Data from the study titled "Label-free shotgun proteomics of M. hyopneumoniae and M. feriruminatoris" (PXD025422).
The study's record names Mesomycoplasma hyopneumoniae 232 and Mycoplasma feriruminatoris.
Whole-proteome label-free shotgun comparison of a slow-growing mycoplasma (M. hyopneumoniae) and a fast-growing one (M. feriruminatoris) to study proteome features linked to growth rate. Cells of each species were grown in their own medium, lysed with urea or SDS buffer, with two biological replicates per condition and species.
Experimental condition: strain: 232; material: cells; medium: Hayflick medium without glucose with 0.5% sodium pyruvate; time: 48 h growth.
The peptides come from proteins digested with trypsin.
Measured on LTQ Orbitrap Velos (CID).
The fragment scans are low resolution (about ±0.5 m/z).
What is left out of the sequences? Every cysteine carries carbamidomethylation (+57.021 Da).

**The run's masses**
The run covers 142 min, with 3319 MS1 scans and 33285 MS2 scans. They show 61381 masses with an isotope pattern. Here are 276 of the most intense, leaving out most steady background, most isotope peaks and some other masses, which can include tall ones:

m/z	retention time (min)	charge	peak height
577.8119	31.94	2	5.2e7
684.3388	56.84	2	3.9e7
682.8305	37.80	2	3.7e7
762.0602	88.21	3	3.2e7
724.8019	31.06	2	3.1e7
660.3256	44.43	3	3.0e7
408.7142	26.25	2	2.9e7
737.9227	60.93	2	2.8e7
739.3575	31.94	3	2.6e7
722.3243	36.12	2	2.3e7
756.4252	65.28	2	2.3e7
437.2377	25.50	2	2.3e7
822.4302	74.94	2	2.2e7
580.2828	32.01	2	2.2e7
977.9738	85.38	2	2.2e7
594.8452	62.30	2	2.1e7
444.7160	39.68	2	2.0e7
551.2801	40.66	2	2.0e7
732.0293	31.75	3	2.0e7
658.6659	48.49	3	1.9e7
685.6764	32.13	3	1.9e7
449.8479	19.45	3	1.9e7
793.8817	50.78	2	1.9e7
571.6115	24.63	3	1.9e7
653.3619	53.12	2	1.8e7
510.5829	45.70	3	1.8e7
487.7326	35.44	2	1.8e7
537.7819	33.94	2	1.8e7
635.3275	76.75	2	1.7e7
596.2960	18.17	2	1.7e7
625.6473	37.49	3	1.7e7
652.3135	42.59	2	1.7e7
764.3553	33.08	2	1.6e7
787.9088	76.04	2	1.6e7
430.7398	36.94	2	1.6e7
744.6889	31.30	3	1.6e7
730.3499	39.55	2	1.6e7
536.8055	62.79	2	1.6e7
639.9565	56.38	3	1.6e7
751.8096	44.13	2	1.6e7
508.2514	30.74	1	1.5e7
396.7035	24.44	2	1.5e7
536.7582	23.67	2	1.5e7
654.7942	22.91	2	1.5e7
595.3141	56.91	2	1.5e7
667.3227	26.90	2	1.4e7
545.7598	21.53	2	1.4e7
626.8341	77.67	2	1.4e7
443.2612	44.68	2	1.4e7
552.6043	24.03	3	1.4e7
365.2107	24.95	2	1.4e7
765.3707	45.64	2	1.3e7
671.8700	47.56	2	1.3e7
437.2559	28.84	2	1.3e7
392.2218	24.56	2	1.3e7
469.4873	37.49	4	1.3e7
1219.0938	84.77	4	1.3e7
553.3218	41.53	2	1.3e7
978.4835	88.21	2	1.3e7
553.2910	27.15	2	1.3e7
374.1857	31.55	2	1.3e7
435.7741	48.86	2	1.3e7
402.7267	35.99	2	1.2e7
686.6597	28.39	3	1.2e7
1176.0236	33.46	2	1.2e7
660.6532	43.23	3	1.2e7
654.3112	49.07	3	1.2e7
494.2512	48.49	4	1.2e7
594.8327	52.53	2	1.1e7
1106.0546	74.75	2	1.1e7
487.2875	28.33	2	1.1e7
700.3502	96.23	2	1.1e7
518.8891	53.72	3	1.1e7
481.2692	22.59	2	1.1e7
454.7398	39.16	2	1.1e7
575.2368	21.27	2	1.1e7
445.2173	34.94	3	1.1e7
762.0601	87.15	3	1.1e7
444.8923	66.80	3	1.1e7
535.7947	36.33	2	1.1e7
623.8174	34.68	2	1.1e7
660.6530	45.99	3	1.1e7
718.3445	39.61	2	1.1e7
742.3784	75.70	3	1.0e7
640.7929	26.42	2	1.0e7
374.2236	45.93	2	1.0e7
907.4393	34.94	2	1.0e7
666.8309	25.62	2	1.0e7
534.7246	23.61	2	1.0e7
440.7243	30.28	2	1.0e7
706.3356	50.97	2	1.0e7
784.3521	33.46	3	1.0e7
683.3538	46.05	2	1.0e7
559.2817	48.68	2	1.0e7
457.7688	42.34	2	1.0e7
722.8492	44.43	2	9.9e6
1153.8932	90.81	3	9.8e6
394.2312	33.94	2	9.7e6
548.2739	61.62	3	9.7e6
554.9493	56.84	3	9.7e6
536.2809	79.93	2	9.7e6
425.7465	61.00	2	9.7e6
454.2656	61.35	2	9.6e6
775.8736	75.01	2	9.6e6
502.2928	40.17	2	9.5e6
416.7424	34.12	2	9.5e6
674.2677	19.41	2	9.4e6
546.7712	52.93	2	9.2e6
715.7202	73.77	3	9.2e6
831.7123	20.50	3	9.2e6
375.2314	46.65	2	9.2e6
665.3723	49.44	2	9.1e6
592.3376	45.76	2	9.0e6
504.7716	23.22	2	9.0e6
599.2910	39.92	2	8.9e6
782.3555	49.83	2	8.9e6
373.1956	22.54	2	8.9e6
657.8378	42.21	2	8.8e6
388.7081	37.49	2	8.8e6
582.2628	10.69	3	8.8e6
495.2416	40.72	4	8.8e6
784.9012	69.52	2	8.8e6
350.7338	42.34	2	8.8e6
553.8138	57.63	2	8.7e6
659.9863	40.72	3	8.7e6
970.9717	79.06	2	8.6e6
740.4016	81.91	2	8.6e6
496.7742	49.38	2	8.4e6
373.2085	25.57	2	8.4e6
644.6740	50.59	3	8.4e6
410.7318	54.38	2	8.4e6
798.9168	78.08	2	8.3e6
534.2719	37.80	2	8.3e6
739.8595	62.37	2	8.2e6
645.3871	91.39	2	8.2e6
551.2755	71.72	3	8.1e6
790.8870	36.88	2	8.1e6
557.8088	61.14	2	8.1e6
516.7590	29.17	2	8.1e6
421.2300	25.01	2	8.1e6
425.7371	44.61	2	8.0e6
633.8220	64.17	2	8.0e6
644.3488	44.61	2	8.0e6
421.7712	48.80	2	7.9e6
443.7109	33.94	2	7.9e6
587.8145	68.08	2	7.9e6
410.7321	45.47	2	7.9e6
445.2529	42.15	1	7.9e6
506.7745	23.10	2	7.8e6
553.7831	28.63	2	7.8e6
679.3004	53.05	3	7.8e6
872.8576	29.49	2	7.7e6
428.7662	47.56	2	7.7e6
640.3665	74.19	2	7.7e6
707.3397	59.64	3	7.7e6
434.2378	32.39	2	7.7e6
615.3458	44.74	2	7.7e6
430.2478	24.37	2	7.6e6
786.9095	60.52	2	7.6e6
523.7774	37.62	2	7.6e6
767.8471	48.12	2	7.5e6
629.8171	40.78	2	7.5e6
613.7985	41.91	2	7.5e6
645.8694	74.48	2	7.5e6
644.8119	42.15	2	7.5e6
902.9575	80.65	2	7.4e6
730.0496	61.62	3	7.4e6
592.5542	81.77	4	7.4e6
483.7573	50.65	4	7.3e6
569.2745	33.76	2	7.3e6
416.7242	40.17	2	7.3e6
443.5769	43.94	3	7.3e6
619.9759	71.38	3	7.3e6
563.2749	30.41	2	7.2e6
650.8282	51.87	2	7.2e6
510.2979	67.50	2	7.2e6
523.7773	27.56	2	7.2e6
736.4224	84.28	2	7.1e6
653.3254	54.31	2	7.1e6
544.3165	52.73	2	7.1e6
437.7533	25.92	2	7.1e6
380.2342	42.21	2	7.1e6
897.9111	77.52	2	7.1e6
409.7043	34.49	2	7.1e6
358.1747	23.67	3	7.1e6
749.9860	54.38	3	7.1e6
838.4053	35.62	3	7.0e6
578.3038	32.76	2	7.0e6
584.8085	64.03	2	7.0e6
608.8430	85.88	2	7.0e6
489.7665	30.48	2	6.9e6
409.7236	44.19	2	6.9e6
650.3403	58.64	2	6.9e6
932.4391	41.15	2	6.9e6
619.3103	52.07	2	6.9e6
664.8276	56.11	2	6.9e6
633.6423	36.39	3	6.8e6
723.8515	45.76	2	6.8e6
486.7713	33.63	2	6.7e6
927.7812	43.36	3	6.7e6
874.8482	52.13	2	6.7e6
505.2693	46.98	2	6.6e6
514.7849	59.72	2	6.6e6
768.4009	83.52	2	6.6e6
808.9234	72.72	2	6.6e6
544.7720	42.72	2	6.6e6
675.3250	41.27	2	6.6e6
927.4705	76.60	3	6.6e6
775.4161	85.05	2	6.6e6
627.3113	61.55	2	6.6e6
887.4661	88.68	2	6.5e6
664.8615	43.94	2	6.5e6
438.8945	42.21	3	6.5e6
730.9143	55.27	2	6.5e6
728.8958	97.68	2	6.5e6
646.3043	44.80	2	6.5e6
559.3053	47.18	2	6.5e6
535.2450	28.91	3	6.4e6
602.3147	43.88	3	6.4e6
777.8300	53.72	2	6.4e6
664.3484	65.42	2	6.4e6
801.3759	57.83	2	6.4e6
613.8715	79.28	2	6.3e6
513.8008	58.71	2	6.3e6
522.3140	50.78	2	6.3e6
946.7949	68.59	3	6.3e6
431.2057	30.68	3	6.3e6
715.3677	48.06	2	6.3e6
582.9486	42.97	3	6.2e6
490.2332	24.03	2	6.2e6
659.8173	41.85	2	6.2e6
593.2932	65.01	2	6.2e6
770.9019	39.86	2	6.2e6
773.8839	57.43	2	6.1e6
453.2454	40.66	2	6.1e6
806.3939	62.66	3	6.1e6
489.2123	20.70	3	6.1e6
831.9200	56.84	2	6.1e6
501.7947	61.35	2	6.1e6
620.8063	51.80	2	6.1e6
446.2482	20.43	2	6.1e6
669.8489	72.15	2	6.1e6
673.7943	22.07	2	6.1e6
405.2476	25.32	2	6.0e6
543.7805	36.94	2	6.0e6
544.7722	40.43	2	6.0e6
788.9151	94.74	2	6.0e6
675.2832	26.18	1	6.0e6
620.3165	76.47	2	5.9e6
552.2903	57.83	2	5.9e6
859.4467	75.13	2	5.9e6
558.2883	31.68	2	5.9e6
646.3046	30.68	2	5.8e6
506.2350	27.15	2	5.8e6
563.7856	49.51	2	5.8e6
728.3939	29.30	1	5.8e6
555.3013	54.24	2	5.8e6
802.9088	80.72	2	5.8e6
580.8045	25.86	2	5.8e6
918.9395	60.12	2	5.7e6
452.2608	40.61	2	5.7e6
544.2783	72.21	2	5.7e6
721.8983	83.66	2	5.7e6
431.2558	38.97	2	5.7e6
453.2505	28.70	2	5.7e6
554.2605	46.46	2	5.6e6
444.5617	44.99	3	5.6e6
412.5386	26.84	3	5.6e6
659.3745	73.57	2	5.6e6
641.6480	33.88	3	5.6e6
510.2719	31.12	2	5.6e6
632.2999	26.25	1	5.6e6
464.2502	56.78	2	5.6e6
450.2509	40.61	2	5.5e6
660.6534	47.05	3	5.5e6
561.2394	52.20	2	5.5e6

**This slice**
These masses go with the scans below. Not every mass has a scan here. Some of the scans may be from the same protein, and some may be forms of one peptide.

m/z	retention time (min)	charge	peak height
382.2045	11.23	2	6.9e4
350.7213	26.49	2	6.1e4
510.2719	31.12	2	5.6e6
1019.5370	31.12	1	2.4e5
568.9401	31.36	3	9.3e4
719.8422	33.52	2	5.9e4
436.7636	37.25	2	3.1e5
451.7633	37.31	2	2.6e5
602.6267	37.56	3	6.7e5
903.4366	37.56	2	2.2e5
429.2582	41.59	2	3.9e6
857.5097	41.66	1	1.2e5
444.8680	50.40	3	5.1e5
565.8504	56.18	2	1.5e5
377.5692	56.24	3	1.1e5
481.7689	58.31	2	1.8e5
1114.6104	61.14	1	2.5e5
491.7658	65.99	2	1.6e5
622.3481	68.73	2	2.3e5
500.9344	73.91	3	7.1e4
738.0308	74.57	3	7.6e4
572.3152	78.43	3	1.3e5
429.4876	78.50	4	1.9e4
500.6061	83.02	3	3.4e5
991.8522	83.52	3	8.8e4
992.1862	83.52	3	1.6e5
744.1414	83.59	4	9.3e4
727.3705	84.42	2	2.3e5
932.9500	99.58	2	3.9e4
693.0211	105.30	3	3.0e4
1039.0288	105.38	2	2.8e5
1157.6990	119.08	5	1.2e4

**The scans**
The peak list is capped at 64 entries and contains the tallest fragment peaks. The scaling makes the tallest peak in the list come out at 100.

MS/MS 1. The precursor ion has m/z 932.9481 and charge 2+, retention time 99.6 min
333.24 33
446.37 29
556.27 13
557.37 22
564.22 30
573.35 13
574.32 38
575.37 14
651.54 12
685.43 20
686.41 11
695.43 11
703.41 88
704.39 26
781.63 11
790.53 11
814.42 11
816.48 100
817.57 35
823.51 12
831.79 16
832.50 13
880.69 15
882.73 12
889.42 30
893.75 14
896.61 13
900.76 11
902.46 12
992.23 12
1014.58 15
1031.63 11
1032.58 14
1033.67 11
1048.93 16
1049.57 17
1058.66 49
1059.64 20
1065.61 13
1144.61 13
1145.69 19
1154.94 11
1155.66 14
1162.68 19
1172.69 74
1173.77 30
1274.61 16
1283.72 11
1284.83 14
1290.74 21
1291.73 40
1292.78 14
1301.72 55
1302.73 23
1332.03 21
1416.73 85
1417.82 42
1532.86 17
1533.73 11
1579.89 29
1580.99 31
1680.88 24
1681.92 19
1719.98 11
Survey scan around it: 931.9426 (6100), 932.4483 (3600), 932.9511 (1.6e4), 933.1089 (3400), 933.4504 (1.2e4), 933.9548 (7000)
Proposed peptides:
1) SPTYDENELLEQLWK, probability 99%
Fragment ions: [(816.48, "y(6)"), (703.41, "y(5)"), (1416.73, "y(11)"), (1172.69, "y(9)"), (1301.72, "y(10)"), (1058.66, "y(8)"), (1417.82, "y(11) 13C"), (1291.73, "b(11)"), (574.32, "y(4)"), (817.57, "y(6) 13C"), (333.24, "y(2)"), (1580.99, "y(12) 13C"), (564.22, "b(5)"), (1173.77, "y(9) 13C"), (889.42, "y(14)²⁺"), (1579.89, "y(12)"), (446.37, "y(3)"), (704.39, "y(5) 13C"), (1680.88, "y(13)"), (1302.73, "y(10) 13C"), (557.37, "y(4)-NH3"), (1059.64, "y(8) 13C"), (685.43, "y(5)-H2O"), (1681.92, "y(13) 13C"), (1162.68, "b(10)"), (1049.57, "b(9)"), (1532.86, "b(13)"), (1274.61, "b(11)-NH3"), (1155.66, "y(9)-NH3"), (575.37, "y(4) 13C"), (1292.78, "b(11) 13C"), (1144.61, "b(10)-H2O"), (556.27, "y(4)-H2O"), (651.54, "y(10)²⁺"), (1533.73, "b(13) 13C"), (1283.72, "y(10)-H2O"), (790.53, "y(12)²⁺")]

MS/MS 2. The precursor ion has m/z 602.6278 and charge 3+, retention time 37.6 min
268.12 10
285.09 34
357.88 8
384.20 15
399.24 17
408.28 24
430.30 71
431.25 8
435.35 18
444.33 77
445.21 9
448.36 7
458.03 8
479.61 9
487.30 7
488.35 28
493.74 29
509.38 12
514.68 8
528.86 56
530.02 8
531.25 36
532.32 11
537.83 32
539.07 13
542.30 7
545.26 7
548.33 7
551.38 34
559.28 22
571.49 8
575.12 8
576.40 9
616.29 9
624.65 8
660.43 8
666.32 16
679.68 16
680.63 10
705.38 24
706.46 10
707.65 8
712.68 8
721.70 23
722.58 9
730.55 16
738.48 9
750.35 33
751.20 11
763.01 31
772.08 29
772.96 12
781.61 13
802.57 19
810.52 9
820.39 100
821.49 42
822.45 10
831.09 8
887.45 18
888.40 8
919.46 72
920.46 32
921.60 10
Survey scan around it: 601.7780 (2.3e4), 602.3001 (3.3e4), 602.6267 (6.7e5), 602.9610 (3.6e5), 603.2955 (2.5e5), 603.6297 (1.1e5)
Proposed peptides:
1) TTERDFHVDEQTTVK, probability 99%
Fragment ions: [(820.39, "y(7)"), (444.33, "b(7)²⁺"), (919.46, "y(8)"), (430.30, "y(4)-H2O"), (528.86, "y(9)²⁺"), (821.49, "y(7) 13C"), (551.38, "b(9)²⁺"), (750.35, "b(6)"), (920.46, "y(8) 13C"), (493.74, "b(8)²⁺"), (488.35, "b(4)"), (705.38, "y(6)"), (559.28, "y(5)-NH3"), (802.57, "y(13)²⁺"), (887.45, "b(7)"), (435.35, "b(7)-H2O²⁺"), (730.55, "b(12)²⁺"), (751.20, "b(6) 13C"), (706.46, "y(6) 13C"), (576.40, "y(5)"), (888.40, "b(7) 13C"), (448.36, "y(4)"), (542.30, "b(9)-H2O²⁺")]

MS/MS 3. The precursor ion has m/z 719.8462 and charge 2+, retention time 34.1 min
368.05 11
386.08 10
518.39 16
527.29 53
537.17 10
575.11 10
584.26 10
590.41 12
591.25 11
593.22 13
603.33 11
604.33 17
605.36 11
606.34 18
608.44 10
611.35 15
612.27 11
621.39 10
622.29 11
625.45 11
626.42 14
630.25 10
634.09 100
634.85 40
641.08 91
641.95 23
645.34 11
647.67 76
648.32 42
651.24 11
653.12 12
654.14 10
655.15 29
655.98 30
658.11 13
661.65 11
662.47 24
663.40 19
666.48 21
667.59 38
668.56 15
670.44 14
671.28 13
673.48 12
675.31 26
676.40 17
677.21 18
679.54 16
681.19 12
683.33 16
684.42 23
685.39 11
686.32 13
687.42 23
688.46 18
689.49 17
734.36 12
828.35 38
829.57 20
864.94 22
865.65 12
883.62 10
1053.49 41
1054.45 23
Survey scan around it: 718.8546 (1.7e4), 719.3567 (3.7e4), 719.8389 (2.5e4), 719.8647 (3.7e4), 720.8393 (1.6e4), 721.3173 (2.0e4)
Proposed peptides: no peptide assigned

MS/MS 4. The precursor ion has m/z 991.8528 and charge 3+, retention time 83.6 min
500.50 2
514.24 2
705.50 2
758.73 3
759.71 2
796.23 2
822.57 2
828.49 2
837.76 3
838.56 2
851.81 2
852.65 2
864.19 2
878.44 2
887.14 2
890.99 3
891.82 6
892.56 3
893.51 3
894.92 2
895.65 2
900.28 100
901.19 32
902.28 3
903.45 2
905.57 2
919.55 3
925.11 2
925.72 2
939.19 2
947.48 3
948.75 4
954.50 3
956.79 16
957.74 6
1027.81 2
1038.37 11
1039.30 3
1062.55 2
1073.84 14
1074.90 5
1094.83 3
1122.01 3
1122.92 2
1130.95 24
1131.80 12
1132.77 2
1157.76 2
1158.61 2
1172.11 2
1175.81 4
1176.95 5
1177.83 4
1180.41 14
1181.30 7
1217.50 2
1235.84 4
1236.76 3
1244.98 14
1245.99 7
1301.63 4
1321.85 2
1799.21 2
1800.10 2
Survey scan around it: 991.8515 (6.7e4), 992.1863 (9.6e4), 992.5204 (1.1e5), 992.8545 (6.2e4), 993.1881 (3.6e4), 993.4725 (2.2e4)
Proposed peptides:
1) LSNGIEVN(deam)AYIPGEGHNLQEHSIVLIR, probability 80%
2) LSN(deam)GIEVNAYIPGEGHNLQEHSIVLIR, probability 10%
Fragment ions (top candidate): [(900.28, "y(16)²⁺"), (1130.95, "y(20)²⁺"), (956.79, "y(17)²⁺"), (1073.84, "y(19)²⁺"), (1244.98, "y(22)²⁺"), (1180.41, "y(21)²⁺"), (1038.37, "y(18)²⁺"), (947.48, "y(17)-H2O²⁺"), (890.99, "y(16)-H2O²⁺"), (1321.85, "y(11)"), (1062.55, "b(10)")]

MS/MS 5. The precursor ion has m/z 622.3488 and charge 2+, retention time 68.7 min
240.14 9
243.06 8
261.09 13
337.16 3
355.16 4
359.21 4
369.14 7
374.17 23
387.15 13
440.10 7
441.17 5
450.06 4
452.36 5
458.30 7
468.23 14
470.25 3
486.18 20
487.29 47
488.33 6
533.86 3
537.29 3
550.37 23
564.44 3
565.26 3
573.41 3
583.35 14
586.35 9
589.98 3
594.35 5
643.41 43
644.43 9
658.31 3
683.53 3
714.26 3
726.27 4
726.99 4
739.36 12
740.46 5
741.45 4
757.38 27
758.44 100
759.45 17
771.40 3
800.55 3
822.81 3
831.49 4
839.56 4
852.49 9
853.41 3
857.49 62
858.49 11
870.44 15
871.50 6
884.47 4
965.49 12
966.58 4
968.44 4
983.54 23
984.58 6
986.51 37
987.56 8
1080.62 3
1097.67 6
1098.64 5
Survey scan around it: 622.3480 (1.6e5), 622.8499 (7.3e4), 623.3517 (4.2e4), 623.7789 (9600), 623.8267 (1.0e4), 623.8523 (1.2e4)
Proposed peptides:
1) GSIEVDGVLLNK, probability 99%
Fragment ions: [(758.44, "y(7)"), (857.49, "y(8)"), (487.29, "y(4)"), (643.41, "y(6)"), (986.51, "y(9)"), (757.38, "b(8)"), (374.17, "y(3)"), (983.54, "b(10)"), (550.37, "y(10)²⁺"), (486.18, "b(5)"), (759.45, "y(7) 13C"), (870.44, "b(9)"), (468.23, "b(5)-H2O"), (261.09, "y(2)"), (387.15, "b(4)"), (965.49, "b(10)-H2O"), (739.36, "b(8)-H2O"), (858.49, "y(8) 13C"), (852.49, "b(9)-H2O"), (240.14, "b(3)-H2O"), (644.43, "y(6) 13C"), (586.35, "y(5)"), (243.06, "y(2)-H2O"), (987.56, "y(9) 13C"), (458.30, "a(5)"), (369.14, "b(4)-H2O"), (984.58, "b(10) 13C"), (488.33, "y(4) 13C"), (1097.67, "b(11)"), (871.50, "b(9) 13C"), (1098.64, "b(11) 13C"), (359.21, "a(4)"), (966.58, "b(10)-H2O 13C"), (968.44, "y(9)-H2O"), (658.31, "b(7)"), (470.25, "y(4)-NH3"), (853.41, "b(9)-H2O 13C"), (1080.62, "b(11)-NH3")]

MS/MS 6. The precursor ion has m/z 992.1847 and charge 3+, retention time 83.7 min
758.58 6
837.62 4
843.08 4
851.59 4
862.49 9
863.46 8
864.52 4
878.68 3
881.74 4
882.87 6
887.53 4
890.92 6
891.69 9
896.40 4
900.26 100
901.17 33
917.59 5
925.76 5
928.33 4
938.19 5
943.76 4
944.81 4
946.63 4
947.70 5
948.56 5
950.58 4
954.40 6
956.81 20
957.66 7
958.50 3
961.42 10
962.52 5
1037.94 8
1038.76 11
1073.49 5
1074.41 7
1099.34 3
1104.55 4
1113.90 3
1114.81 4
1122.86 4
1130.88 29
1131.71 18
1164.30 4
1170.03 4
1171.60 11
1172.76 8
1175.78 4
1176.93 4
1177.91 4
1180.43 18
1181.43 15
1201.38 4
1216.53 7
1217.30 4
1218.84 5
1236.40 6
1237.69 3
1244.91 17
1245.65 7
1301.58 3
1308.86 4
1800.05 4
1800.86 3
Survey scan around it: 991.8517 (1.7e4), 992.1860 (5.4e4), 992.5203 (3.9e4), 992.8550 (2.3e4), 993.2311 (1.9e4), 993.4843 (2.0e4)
Proposed peptides:
1) LSN(deam)GIEVNAYIPGEGHNLQEHSIVLIR with an M+1 precursor, probability 60%
2) LSN(deam)GIEVNAYIPGEGHN(deam)LQEHSIVLIR, probability 15%
3) LSN(deam)GIEVNAYIPGEGHNLQ(deam)EHSIVLIR, probability 5%
Fragment ions (top candidate): [(900.26, "y(16)²⁺"), (1130.88, "y(20)²⁺"), (956.81, "y(17)²⁺"), (1180.43, "y(21)²⁺"), (1244.91, "y(22)²⁺"), (1171.60, "y(21)-NH3²⁺ or y(21)-H2O²⁺"), (1073.49, "y(19)²⁺"), (851.59, "y(15)²⁺"), (1175.78, "b(11)"), (837.62, "y(7)"), (1237.69, "b(23)²⁺")]

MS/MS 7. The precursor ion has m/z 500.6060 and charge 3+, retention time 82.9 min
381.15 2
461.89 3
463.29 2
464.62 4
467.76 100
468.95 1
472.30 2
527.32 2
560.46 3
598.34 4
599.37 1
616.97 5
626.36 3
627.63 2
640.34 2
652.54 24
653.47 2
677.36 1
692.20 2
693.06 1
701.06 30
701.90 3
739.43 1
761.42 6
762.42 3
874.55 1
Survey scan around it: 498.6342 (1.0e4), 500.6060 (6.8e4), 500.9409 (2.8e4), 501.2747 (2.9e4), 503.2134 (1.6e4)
Proposed peptides:
1) VPALNMLYNSLHK, probability 99%
Fragment ions: [(467.76, "y(12)³⁺"), (701.06, "y(12)²⁺"), (652.54, "y(11)²⁺"), (761.42, "y(6)"), (616.97, "y(10)²⁺"), (598.34, "y(5)"), (626.36, "b(6)"), (560.46, "y(9)²⁺"), (762.42, "y(6) 13C"), (739.43, "b(7)"), (599.37, "y(5) 13C")]

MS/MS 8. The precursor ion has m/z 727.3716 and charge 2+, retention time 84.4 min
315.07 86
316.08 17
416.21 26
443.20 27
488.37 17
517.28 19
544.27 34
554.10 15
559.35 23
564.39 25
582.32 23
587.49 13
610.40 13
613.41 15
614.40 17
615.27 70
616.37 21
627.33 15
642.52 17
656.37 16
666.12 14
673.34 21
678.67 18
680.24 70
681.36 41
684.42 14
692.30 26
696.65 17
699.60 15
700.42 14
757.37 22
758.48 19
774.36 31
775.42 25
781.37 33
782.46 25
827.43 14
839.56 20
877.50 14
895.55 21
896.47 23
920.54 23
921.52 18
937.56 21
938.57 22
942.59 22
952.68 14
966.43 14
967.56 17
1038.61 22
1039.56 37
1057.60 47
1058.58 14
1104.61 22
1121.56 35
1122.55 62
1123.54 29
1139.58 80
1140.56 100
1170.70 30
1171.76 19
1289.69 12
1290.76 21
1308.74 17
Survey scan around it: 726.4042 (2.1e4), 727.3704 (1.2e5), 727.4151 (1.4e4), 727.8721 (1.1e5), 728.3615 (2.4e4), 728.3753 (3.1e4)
Proposed peptides:
1) LNLFANTYTTPAQ, probability 99%
Fragment ions: [(315.07, "y(3)"), (1139.58, "b(10)"), (680.24, "y(6)"), (1122.55, "b(10)-NH3"), (681.36, "y(6) 13C"), (1121.56, "b(10)-H2O"), (781.37, "y(7)"), (774.36, "b(7)"), (1123.54, "b(10)-NH3 13C"), (416.21, "y(4)"), (920.54, "b(8)-NH3"), (559.35, "b(5)"), (1038.61, "b(9)"), (757.37, "b(7)-NH3"), (895.55, "y(8)"), (673.34, "b(6)"), (937.56, "b(8)"), (517.28, "y(5)"), (488.37, "b(4)"), (656.37, "b(6)-NH3"), (966.43, "y(9)"), (1289.69, "b(12)-H2O")]

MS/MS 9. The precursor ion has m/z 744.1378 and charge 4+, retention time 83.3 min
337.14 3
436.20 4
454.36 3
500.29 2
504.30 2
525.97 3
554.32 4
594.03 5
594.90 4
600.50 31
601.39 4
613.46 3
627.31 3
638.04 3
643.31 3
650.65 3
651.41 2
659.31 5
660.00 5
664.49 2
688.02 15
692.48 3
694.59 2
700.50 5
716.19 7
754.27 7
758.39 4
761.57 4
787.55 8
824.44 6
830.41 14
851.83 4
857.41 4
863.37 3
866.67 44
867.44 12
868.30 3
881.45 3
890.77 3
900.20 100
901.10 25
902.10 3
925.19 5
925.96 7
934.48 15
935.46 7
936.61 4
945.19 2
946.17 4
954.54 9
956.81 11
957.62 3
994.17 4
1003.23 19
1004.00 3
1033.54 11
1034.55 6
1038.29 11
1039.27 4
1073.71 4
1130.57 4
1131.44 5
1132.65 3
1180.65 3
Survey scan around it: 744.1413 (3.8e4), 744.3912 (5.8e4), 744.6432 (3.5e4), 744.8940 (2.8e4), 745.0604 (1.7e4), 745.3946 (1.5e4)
Proposed peptides:
1) LSN(deam)GIEVNAYIPGEGHNLQEHSIVLIR, probability 40%
2) LSNGIEVN(deam)AYIPGEGHNLQEHSIVLIR, probability 15%
3) LSNGIEVNAYIPGEGHNLQEHSIVLIR with an M+1 precursor, probability 10%
4) LSNGIEVNAYIPGEGHN(deam)LQEHSIVLIR, probability 5%
Fragment ions (top candidate): [(900.20, "y(16)²⁺"), (600.50, "y(16)³⁺"), (830.41, "y(22)³⁺"), (956.81, "y(17)²⁺"), (1038.29, "y(18)²⁺"), (954.54, "y(26)³⁺"), (700.50, "y(6)"), (1073.71, "y(19)²⁺"), (1130.57, "y(20)²⁺"), (613.46, "y(5)"), (500.29, "y(4)")]

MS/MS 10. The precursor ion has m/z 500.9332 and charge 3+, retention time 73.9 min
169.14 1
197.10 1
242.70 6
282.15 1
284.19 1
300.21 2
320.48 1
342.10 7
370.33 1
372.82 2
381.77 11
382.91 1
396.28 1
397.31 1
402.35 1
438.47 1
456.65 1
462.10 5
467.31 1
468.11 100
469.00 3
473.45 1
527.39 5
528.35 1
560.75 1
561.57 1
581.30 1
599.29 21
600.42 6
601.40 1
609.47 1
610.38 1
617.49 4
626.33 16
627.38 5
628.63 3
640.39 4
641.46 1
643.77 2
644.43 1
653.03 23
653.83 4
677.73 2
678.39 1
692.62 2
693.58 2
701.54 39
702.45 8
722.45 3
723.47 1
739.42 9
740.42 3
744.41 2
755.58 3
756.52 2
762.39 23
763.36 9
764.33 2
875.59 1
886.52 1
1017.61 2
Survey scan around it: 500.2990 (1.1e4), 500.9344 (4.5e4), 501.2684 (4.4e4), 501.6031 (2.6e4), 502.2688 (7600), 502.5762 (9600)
Against scan 7, the neutral mass is about 0.98 Da heavier. Recurring here: scan 7's b(6), b(7), y(11)²⁺, y(12)²⁺ and y(12)³⁺.
Proposed peptides:
1) VPALNMLYN(deam)SLHK, probability 99%
Fragment ions: [(468.11, "y(12)³⁺"), (701.54, "y(12)²⁺"), (653.03, "y(11)²⁺"), (762.39, "y(6)"), (599.29, "y(5)"), (626.33, "b(6)"), (381.77, "y(6)²⁺"), (763.36, "y(6) 13C"), (739.42, "b(7)"), (242.70, "y(4)²⁺"), (627.38, "b(6) 13C"), (617.49, "y(10)²⁺"), (740.42, "b(7) 13C"), (722.45, "b(7)-NH3"), (1017.61, "b(9)"), (723.47, "b(7)-NH3 13C")]

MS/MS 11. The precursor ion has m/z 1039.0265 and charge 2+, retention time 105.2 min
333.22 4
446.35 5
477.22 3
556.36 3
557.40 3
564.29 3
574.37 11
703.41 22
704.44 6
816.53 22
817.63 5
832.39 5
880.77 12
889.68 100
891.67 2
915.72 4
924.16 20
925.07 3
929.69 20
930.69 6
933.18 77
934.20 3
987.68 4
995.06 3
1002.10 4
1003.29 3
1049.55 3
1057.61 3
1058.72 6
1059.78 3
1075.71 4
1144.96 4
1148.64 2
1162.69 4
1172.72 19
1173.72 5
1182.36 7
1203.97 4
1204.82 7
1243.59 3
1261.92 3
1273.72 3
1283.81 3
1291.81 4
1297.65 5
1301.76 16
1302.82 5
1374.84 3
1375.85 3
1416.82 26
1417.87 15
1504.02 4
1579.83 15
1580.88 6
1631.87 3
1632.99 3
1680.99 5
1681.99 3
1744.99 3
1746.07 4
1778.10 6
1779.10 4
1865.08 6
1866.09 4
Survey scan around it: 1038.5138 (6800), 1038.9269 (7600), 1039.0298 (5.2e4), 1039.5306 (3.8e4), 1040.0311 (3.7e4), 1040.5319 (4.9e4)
Against scan 1, the neutral mass is about 212.16 Da heavier. The peaks in common include that scan's y(6), y(8), y(9), y(10), y(11), y(12), y(13) and y(14)²⁺. Shifted by that mass: that scan's b(10) to 1374.84 (b(12) here), b(13) to 1744.99 (b(15) here).
Proposed peptides:
1) LVSPTYDENELLEQLWK, probability 99%
Fragment ions: [(889.68, "y(14)²⁺"), (933.18, "y(15)²⁺"), (1416.82, "y(11)"), (816.53, "y(6)"), (703.41, "y(5)"), (924.16, "y(15)-H2O²⁺"), (929.69, "y(7)"), (1172.72, "y(9)"), (1301.76, "y(10)"), (1579.83, "y(12)"), (1417.87, "y(11) 13C"), (880.77, "y(14)-H2O²⁺"), (574.37, "y(4)"), (1058.72, "y(8)"), (930.69, "y(7) 13C"), (1580.88, "y(12) 13C"), (1865.08, "y(15)"), (704.44, "y(5) 13C"), (817.63, "y(6) 13C"), (446.35, "y(3)"), (1173.72, "y(9) 13C"), (1302.82, "y(10) 13C"), (1680.99, "y(13)"), (333.22, "y(2)"), (1866.09, "y(15) 13C"), (1746.07, "b(15) 13C"), (1744.99, "b(15)"), (556.36, "y(4)-H2O"), (1059.78, "y(8) 13C"), (1631.87, "b(14)"), (1374.84, "b(12)"), (1681.99, "y(13) 13C"), (1632.99, "b(14) 13C"), (1243.59, "b(11)-H2O"), (1283.81, "y(10)-H2O"), (1148.64, "b(10)")]

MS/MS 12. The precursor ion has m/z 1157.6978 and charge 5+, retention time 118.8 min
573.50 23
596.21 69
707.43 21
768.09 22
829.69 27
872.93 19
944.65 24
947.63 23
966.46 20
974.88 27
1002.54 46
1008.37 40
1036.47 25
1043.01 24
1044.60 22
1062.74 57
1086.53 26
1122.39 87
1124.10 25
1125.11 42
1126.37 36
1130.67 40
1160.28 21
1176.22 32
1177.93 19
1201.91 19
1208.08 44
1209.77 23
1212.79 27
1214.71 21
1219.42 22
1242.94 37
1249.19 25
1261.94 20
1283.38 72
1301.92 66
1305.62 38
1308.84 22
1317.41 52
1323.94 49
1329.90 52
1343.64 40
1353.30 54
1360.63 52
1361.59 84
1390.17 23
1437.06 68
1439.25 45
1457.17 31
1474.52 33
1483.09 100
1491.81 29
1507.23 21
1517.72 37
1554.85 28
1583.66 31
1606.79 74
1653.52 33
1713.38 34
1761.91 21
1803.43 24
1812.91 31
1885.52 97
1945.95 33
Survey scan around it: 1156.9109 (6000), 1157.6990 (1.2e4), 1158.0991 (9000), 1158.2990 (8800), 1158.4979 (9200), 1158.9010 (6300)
Proposed peptides: unassigned

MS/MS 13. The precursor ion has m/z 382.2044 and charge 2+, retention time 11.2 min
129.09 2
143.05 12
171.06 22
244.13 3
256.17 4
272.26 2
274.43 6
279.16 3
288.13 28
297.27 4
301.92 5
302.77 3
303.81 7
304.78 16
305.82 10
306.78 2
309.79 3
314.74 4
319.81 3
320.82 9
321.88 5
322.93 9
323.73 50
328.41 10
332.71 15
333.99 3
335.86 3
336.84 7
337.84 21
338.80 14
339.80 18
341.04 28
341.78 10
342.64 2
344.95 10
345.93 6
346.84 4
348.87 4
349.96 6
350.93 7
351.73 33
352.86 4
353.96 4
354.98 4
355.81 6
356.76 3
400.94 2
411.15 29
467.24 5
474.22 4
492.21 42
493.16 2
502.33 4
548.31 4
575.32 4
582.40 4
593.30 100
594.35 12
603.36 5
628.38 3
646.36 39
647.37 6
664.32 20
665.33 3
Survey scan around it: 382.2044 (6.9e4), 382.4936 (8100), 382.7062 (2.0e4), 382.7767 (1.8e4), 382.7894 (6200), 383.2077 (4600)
Proposed peptides:
1) VATM(ox)TPK, probability 98%
Fragment ions: [(593.30, "y(5)"), (323.73, "y(6)-H2O²⁺"), (492.21, "y(4)"), (288.13, "y(5)-H2O²⁺"), (171.06, "b(2)"), (664.32, "y(6)"), (332.71, "y(6)²⁺"), (594.35, "y(5) 13C"), (143.05, "a(2)"), (474.22, "y(4)-H2O"), (575.32, "y(5)-H2O"), (665.33, "y(6) 13C"), (272.26, "b(3)"), (493.16, "y(4) 13C"), (129.09, "y(1)-H2O")]

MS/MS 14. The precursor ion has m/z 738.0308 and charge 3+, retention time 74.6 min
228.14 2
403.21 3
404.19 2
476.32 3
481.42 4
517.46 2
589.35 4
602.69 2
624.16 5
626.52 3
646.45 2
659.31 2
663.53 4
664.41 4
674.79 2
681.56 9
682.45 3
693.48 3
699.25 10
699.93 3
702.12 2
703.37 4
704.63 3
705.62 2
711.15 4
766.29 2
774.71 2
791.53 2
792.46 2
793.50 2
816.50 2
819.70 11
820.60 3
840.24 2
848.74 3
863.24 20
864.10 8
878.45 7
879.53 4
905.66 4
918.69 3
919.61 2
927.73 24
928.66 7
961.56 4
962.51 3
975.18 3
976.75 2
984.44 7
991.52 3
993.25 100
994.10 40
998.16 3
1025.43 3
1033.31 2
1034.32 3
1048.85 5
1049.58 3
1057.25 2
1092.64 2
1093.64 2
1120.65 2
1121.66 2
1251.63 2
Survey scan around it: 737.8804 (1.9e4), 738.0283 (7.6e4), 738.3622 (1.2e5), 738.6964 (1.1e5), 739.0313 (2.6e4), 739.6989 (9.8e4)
Proposed peptides:
1) VQMESYLDREPQFLSGGQK, probability 99%
Fragment ions: [(993.25, "y(17)²⁺"), (927.73, "y(16)²⁺"), (863.24, "y(15)²⁺"), (819.70, "y(14)²⁺"), (699.25, "y(18)-H2O³⁺"), (681.56, "y(12)²⁺"), (961.56, "y(9)"), (589.35, "y(6)"), (481.42, "y(9)²⁺"), (962.51, "y(9) 13C"), (476.32, "y(5)"), (626.52, "b(10)²⁺"), (1057.25, "y(18)²⁺"), (1251.63, "b(10)"), (228.14, "b(2)")]

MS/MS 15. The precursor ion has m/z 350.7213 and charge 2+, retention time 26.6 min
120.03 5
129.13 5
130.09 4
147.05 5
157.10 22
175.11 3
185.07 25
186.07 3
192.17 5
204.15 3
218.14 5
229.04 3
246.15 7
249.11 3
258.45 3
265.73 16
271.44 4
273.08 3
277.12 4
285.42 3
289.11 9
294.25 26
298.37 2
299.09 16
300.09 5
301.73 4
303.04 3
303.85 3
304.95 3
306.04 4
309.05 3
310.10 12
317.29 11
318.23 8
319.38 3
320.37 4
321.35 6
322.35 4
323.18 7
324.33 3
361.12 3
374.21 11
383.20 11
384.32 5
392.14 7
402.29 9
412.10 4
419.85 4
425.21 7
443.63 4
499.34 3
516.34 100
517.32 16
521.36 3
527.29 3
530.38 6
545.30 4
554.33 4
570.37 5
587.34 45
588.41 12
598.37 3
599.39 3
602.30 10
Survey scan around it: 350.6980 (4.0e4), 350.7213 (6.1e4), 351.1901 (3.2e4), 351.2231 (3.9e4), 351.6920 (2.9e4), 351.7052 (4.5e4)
Proposed peptides:
1) LANLAAK, probability 50%
2) IANLAAK, probability 50%
Fragment ions (top candidate): [(516.34, "y(5)"), (587.34, "y(6)"), (294.25, "y(6)²⁺"), (185.07, "b(2)"), (157.10, "a(2)"), (517.32, "y(5) 13C"), (299.09, "b(3)"), (588.41, "y(6) 13C"), (289.11, "y(3)"), (402.29, "y(4)"), (147.05, "y(1)"), (218.14, "y(2)"), (554.33, "b(6)")]

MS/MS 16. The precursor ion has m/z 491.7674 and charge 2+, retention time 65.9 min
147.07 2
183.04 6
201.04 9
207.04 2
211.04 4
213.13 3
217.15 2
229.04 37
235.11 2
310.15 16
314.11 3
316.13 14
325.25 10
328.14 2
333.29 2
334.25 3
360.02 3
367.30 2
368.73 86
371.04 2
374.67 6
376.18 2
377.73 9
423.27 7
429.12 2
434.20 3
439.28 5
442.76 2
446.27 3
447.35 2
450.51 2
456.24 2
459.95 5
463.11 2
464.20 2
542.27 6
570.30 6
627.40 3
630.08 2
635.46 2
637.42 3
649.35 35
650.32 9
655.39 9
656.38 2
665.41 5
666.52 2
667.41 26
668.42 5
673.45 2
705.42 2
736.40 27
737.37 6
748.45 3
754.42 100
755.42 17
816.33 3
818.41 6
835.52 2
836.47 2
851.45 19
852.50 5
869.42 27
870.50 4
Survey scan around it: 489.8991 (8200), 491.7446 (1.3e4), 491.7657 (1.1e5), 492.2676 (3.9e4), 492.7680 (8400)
Proposed peptides:
1) IDSPFIYK, probability 99%
Fragment ions: [(754.42, "y(6)"), (368.73, "y(6)-H2O²⁺"), (229.04, "b(2)"), (869.42, "y(7)"), (736.40, "y(6)-H2O"), (667.41, "y(5)"), (851.45, "y(7)-H2O"), (755.42, "y(6) 13C"), (310.15, "y(2)"), (316.13, "b(3)"), (655.39, "b(6)-H2O"), (201.04, "a(2)"), (377.73, "y(6)²⁺"), (423.27, "y(3)"), (570.30, "y(4)"), (818.41, "b(7)-H2O"), (542.27, "b(5)-H2O"), (852.50, "y(7)-H2O 13C"), (668.42, "y(5) 13C"), (211.04, "b(2)-H2O"), (870.50, "y(7) 13C"), (334.25, "y(5)²⁺"), (673.45, "b(6)"), (147.07, "y(1)"), (656.38, "b(6)-H2O 13C")]

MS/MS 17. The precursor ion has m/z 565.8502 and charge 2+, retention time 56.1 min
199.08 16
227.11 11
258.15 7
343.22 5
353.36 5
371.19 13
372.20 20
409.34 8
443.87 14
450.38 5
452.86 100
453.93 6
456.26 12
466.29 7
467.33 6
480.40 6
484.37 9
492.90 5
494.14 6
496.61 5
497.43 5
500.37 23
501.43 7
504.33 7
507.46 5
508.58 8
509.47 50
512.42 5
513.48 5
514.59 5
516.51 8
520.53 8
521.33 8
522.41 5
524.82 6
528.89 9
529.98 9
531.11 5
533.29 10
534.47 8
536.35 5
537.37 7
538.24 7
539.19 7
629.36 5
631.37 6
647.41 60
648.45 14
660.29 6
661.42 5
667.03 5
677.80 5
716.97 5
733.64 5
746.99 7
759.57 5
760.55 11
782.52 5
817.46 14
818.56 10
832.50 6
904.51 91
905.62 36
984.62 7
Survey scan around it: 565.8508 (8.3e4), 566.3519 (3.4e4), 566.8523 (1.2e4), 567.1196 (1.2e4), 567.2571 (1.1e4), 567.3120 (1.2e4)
Proposed peptides:
1) ILSGIFKPQK, probability 99%
Fragment ions: [(452.86, "y(8)²⁺"), (904.51, "y(8)"), (647.41, "y(5)"), (509.47, "y(9)²⁺"), (905.62, "y(8) 13C"), (500.37, "y(4)"), (372.20, "y(3)"), (199.08, "a(2)"), (817.46, "y(7)"), (443.87, "y(8)-H2O²⁺"), (648.45, "y(5) 13C"), (371.19, "b(4)"), (456.26, "a(5)"), (760.55, "y(6)"), (227.11, "b(2)"), (818.56, "y(7) 13C"), (484.37, "b(5)"), (409.34, "y(7)²⁺"), (466.29, "b(5)-H2O"), (501.43, "y(4) 13C"), (258.15, "y(2)-NH3"), (984.62, "b(9)"), (631.37, "b(6)"), (343.22, "a(4)"), (629.36, "y(5)-H2O"), (759.57, "b(7)")]

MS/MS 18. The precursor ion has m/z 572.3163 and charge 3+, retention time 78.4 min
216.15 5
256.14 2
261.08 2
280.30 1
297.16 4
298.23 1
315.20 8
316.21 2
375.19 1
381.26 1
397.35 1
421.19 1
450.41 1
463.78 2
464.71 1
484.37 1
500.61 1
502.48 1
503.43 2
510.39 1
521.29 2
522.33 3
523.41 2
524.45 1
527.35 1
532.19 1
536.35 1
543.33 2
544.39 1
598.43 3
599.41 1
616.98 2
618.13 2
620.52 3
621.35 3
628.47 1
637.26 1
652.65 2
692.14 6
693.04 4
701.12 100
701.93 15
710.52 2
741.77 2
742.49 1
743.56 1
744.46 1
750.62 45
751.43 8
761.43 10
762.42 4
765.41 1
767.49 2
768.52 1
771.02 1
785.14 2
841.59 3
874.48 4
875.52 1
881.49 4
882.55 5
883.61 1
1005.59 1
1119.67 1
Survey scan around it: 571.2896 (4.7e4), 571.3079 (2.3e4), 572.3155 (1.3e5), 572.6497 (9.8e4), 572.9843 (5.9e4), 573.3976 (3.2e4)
Relative to scan 7, the neutral mass is about 215.13 Da heavier. Recurring here: scan 7's y(5), y(6), y(10)²⁺ and y(12)²⁺. Moved by the same mass: that scan's b(6) to 841.59 (b(8) here).
Proposed peptides:
1) SKVPALNMLYNSLHK, probability 99%
Fragment ions: [(701.12, "y(12)²⁺"), (750.62, "y(13)²⁺"), (761.43, "y(6)"), (315.20, "b(3)"), (692.14, "y(12)-H2O²⁺"), (216.15, "b(2)"), (297.16, "b(3)-H2O"), (762.42, "y(6) 13C"), (874.48, "y(7)"), (598.43, "y(5)"), (841.59, "b(8)"), (616.98, "y(10)²⁺"), (710.52, "b(7)"), (599.41, "y(5) 13C"), (875.52, "y(7) 13C")]

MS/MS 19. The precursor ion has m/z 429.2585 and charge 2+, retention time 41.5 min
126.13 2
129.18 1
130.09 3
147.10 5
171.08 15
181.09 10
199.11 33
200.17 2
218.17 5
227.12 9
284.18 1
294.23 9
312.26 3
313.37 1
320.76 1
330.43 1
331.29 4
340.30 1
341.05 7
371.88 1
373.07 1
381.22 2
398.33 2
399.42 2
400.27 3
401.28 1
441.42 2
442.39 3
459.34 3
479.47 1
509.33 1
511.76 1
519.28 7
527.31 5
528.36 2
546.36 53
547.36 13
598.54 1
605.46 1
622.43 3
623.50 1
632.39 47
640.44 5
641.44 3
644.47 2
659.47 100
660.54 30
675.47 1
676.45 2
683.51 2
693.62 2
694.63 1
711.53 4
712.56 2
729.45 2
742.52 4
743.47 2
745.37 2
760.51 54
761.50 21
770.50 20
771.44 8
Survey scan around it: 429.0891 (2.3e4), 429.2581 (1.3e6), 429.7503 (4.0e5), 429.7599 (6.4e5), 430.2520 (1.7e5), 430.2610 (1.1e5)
Proposed peptides:
1) PTISQLAK, probability 99%
Fragment ions: [(659.47, "y(6)"), (760.51, "y(7)"), (546.36, "y(5)"), (199.11, "b(2)"), (660.54, "y(6) 13C"), (761.50, "y(7) 13C"), (171.08, "a(2)"), (547.36, "y(5) 13C"), (181.09, "b(2)-H2O"), (294.23, "b(3)-H2O"), (640.44, "b(6)"), (527.31, "b(5)"), (218.17, "y(2)"), (147.10, "y(1)"), (331.29, "y(3)"), (711.53, "b(7)"), (742.52, "y(7)-H2O"), (459.34, "y(4)"), (622.43, "b(6)-H2O"), (442.39, "y(4)-NH3"), (312.26, "b(3)"), (130.09, "y(1)-NH3"), (712.56, "b(7) 13C"), (623.50, "b(6)-H2O 13C")]

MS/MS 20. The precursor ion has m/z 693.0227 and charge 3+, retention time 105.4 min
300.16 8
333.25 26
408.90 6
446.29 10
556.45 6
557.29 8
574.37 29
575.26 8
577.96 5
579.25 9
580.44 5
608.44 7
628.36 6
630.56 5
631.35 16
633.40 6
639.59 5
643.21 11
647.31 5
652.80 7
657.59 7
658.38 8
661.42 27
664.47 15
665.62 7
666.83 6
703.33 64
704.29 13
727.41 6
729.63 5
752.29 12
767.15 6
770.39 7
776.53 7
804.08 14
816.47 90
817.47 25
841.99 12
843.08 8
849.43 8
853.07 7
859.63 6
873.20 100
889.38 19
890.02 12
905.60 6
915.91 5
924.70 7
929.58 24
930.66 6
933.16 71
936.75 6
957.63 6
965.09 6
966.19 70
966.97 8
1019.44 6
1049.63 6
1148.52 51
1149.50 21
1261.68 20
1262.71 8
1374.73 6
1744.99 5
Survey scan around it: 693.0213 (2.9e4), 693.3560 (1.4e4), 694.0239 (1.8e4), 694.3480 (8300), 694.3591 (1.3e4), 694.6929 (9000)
Same neutral mass as scan 11, in a different charge state and at about the same time. Recurring here: that scan's y(2), y(3), y(4), y(5), y(6), y(7), y(14)²⁺ and y(15)²⁺.
Proposed peptides:
1) LVSPTYDENELLEQLWK, probability 99%
Fragment ions: [(873.20, "b(15)²⁺"), (816.47, "y(6)"), (933.16, "y(15)²⁺"), (966.19, "b(16)²⁺"), (703.33, "y(5)"), (1148.52, "b(10)"), (574.37, "y(4)"), (661.42, "b(6)"), (333.25, "y(2)"), (817.47, "y(6) 13C"), (929.58, "y(7)"), (1149.50, "b(10) 13C"), (1261.68, "b(11)"), (889.38, "y(14)²⁺"), (631.35, "b(11)²⁺"), (704.29, "y(5) 13C"), (752.29, "b(13)²⁺"), (446.29, "y(3)"), (575.26, "y(4) 13C"), (300.16, "b(3)"), (557.29, "y(4)-NH3"), (1262.71, "b(11) 13C"), (776.53, "b(7)"), (633.40, "a(6)"), (556.45, "y(4)-H2O"), (930.66, "y(7) 13C"), (1019.44, "b(9)"), (408.90, "y(6)²⁺"), (1374.73, "b(12)"), (905.60, "b(8)"), (577.96, "y(9)-H2O²⁺"), (1744.99, "b(15)")]

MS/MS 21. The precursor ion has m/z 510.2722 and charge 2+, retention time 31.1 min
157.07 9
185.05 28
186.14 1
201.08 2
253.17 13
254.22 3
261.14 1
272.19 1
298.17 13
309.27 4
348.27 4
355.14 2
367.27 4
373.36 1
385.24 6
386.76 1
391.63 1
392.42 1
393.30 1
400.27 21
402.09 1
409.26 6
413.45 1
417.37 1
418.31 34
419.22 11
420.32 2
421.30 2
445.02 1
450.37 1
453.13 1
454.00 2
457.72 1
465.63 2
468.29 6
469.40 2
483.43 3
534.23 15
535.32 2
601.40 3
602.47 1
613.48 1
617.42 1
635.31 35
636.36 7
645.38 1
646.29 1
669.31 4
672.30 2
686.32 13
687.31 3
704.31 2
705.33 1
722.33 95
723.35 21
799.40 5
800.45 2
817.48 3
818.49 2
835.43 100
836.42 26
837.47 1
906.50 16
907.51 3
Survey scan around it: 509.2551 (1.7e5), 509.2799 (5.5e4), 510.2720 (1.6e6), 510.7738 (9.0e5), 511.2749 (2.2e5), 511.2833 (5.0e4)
Proposed peptides:
1) IAISTDASNK, probability 99%
Fragment ions: [(835.43, "y(8)"), (722.33, "y(7)"), (635.31, "y(6)"), (418.31, "y(8)²⁺"), (185.05, "b(2)"), (836.42, "y(8) 13C"), (723.35, "y(7) 13C"), (906.50, "y(9)"), (534.23, "y(5)"), (298.17, "b(3)"), (419.22, "y(4)"), (157.07, "a(2)"), (636.36, "y(6) 13C"), (468.29, "b(5)-H2O"), (409.26, "y(8)-H2O²⁺"), (385.24, "b(4)"), (348.27, "y(3)"), (367.27, "b(4)-H2O"), (309.27, "y(6)-H2O²⁺"), (601.40, "b(6)"), (817.48, "y(8)-H2O"), (907.51, "y(9) 13C"), (704.31, "y(7)-H2O"), (535.32, "y(5) 13C"), (420.32, "y(4) 13C"), (469.40, "b(5)-H2O 13C"), (818.49, "y(8)-H2O 13C"), (602.47, "b(6) 13C")]

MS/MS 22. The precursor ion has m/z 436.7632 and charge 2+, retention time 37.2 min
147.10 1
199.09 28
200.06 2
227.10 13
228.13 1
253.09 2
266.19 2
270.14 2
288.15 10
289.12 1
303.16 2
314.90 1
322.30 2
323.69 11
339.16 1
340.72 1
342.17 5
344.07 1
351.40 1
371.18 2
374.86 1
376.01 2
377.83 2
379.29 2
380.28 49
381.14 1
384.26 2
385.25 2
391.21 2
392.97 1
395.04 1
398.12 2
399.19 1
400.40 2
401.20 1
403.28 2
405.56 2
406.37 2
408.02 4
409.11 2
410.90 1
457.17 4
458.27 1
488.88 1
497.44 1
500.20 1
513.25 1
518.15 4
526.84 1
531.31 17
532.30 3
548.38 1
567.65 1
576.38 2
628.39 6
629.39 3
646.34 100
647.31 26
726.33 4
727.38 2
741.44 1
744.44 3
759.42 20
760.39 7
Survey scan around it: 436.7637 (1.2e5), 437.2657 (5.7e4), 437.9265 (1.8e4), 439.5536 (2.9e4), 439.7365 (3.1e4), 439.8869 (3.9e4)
Proposed peptides:
1) ILDDLRK, probability 90%
Fragment ions: [(646.34, "y(5)"), (380.28, "y(6)²⁺"), (199.09, "a(2)"), (647.31, "y(5) 13C"), (759.42, "y(6)"), (531.31, "y(4)"), (227.10, "b(2)"), (323.69, "y(5)²⁺"), (760.39, "y(6) 13C"), (628.39, "y(5)-H2O"), (342.17, "b(3)"), (726.33, "b(6)"), (457.17, "b(4)"), (532.30, "y(4) 13C"), (727.38, "b(6) 13C"), (458.27, "b(4) 13C")]

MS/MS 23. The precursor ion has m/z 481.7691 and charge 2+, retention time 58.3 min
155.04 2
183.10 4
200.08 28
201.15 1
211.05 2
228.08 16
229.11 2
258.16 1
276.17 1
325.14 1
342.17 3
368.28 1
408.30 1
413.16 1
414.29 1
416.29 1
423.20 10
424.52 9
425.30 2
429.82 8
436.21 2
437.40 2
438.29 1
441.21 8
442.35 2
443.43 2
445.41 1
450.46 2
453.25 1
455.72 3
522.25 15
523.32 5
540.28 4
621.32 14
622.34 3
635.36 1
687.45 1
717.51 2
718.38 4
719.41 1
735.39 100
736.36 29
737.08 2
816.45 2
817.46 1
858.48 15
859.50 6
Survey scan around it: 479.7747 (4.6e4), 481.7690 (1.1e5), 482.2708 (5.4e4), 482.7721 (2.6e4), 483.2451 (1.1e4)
Proposed peptides:
1) NINVVFEK, probability 99%
Fragment ions: [(735.39, "y(6)"), (736.36, "y(6) 13C"), (200.08, "a(2)"), (228.08, "b(2)"), (522.25, "y(4)"), (621.32, "y(5)"), (423.20, "y(3)"), (441.21, "b(4)"), (718.38, "y(6)-NH3"), (540.28, "b(5)"), (342.17, "b(3)"), (622.34, "y(5) 13C"), (442.35, "b(4) 13C"), (719.41, "y(6)-NH3 13C")]

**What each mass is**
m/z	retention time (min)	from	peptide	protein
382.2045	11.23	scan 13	VATM(ox)TPK	rpsL
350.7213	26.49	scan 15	LANLAAK (I or L uncertain)	ecfA1
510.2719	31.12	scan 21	IAISTDASNK	rpsT
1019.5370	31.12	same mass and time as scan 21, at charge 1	IAISTDASNK	rpsT
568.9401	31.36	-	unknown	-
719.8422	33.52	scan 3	unknown	-
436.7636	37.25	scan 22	ILDDLRK	ecfA1
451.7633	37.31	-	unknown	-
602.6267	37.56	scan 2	TTERDFHVDEQTTVK	-
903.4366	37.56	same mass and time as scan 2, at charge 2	TTERDFHVDEQTTVK	-
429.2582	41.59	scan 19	PTISQLAK	rpsL
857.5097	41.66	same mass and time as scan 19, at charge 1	PTISQLAK	rpsL
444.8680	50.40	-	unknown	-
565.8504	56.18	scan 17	ILSGIFKPQK	ecfA1
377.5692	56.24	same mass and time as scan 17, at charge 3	ILSGIFKPQK	ecfA1
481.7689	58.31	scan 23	NINVVFEK	ecfA1
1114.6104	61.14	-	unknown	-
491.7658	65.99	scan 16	IDSPFIYK	ecfA1
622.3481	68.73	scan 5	GSIEVDGVLLNK	ecfA1
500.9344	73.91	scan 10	VPALNMLYN(deam)SLHK	rpsL
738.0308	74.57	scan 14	VQMESYLDREPQFLSGGQK	ecfA1
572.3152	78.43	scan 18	SKVPALNMLYNSLHK	rpsL
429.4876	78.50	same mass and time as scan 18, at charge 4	SKVPALNMLYNSLHK	rpsL
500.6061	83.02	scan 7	VPALNMLYNSLHK	rpsL
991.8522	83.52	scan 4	LSNGIEVN(deam)AYIPGEGHNLQEHSIVLIR (site uncertain)	rpsL
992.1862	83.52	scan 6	LSN(deam)GIEVNAYIPGEGHNLQEHSIVLIR with an M+1 precursor (uncertain)	rpsL, if the peptide is right
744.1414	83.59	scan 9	LSN(deam)GIEVNAYIPGEGHNLQEHSIVLIR (only a guess)	rpsL, if the peptide is right
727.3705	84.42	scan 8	LNLFANTYTTPAQ	rpsT
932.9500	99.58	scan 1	SPTYDENELLEQLWK	ecfA1
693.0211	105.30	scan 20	LVSPTYDENELLEQLWK	ecfA1
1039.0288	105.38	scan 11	LVSPTYDENELLEQLWK	ecfA1
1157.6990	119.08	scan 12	unknown	-

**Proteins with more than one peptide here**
- Scans 1, 5, 11, 14, 15, 16, 17, 20, 22 and 23: 9 peptides of Energy-coupling factor transporter ATP-binding protein EcfA1 (ecfA1, Q601T5, Mesomycoplasma hyopneumoniae). These scans cover residues 22-29, 49-70, 118-143, 179-185, 236-243 and 250-266 of its 272 residues.
- Scans 4, 7, 10, 13, 18 and 19: 5 peptides of Small ribosomal subunit protein uS12 (rpsL, Q601W6, Mesomycoplasma hyopneumoniae). These scans cover residues 2-9, 19-33, 50-56 and 70-96 of its 139 residues. Scans 6 and 9 may belong here too.
- Scans 8 and 21: 2 peptides of Small ribosomal subunit protein bS20 (rpsT, Q601R6, Mesomycoplasma hyopneumoniae). These scans cover residues 37-46 and 78-90 of its 90 residues.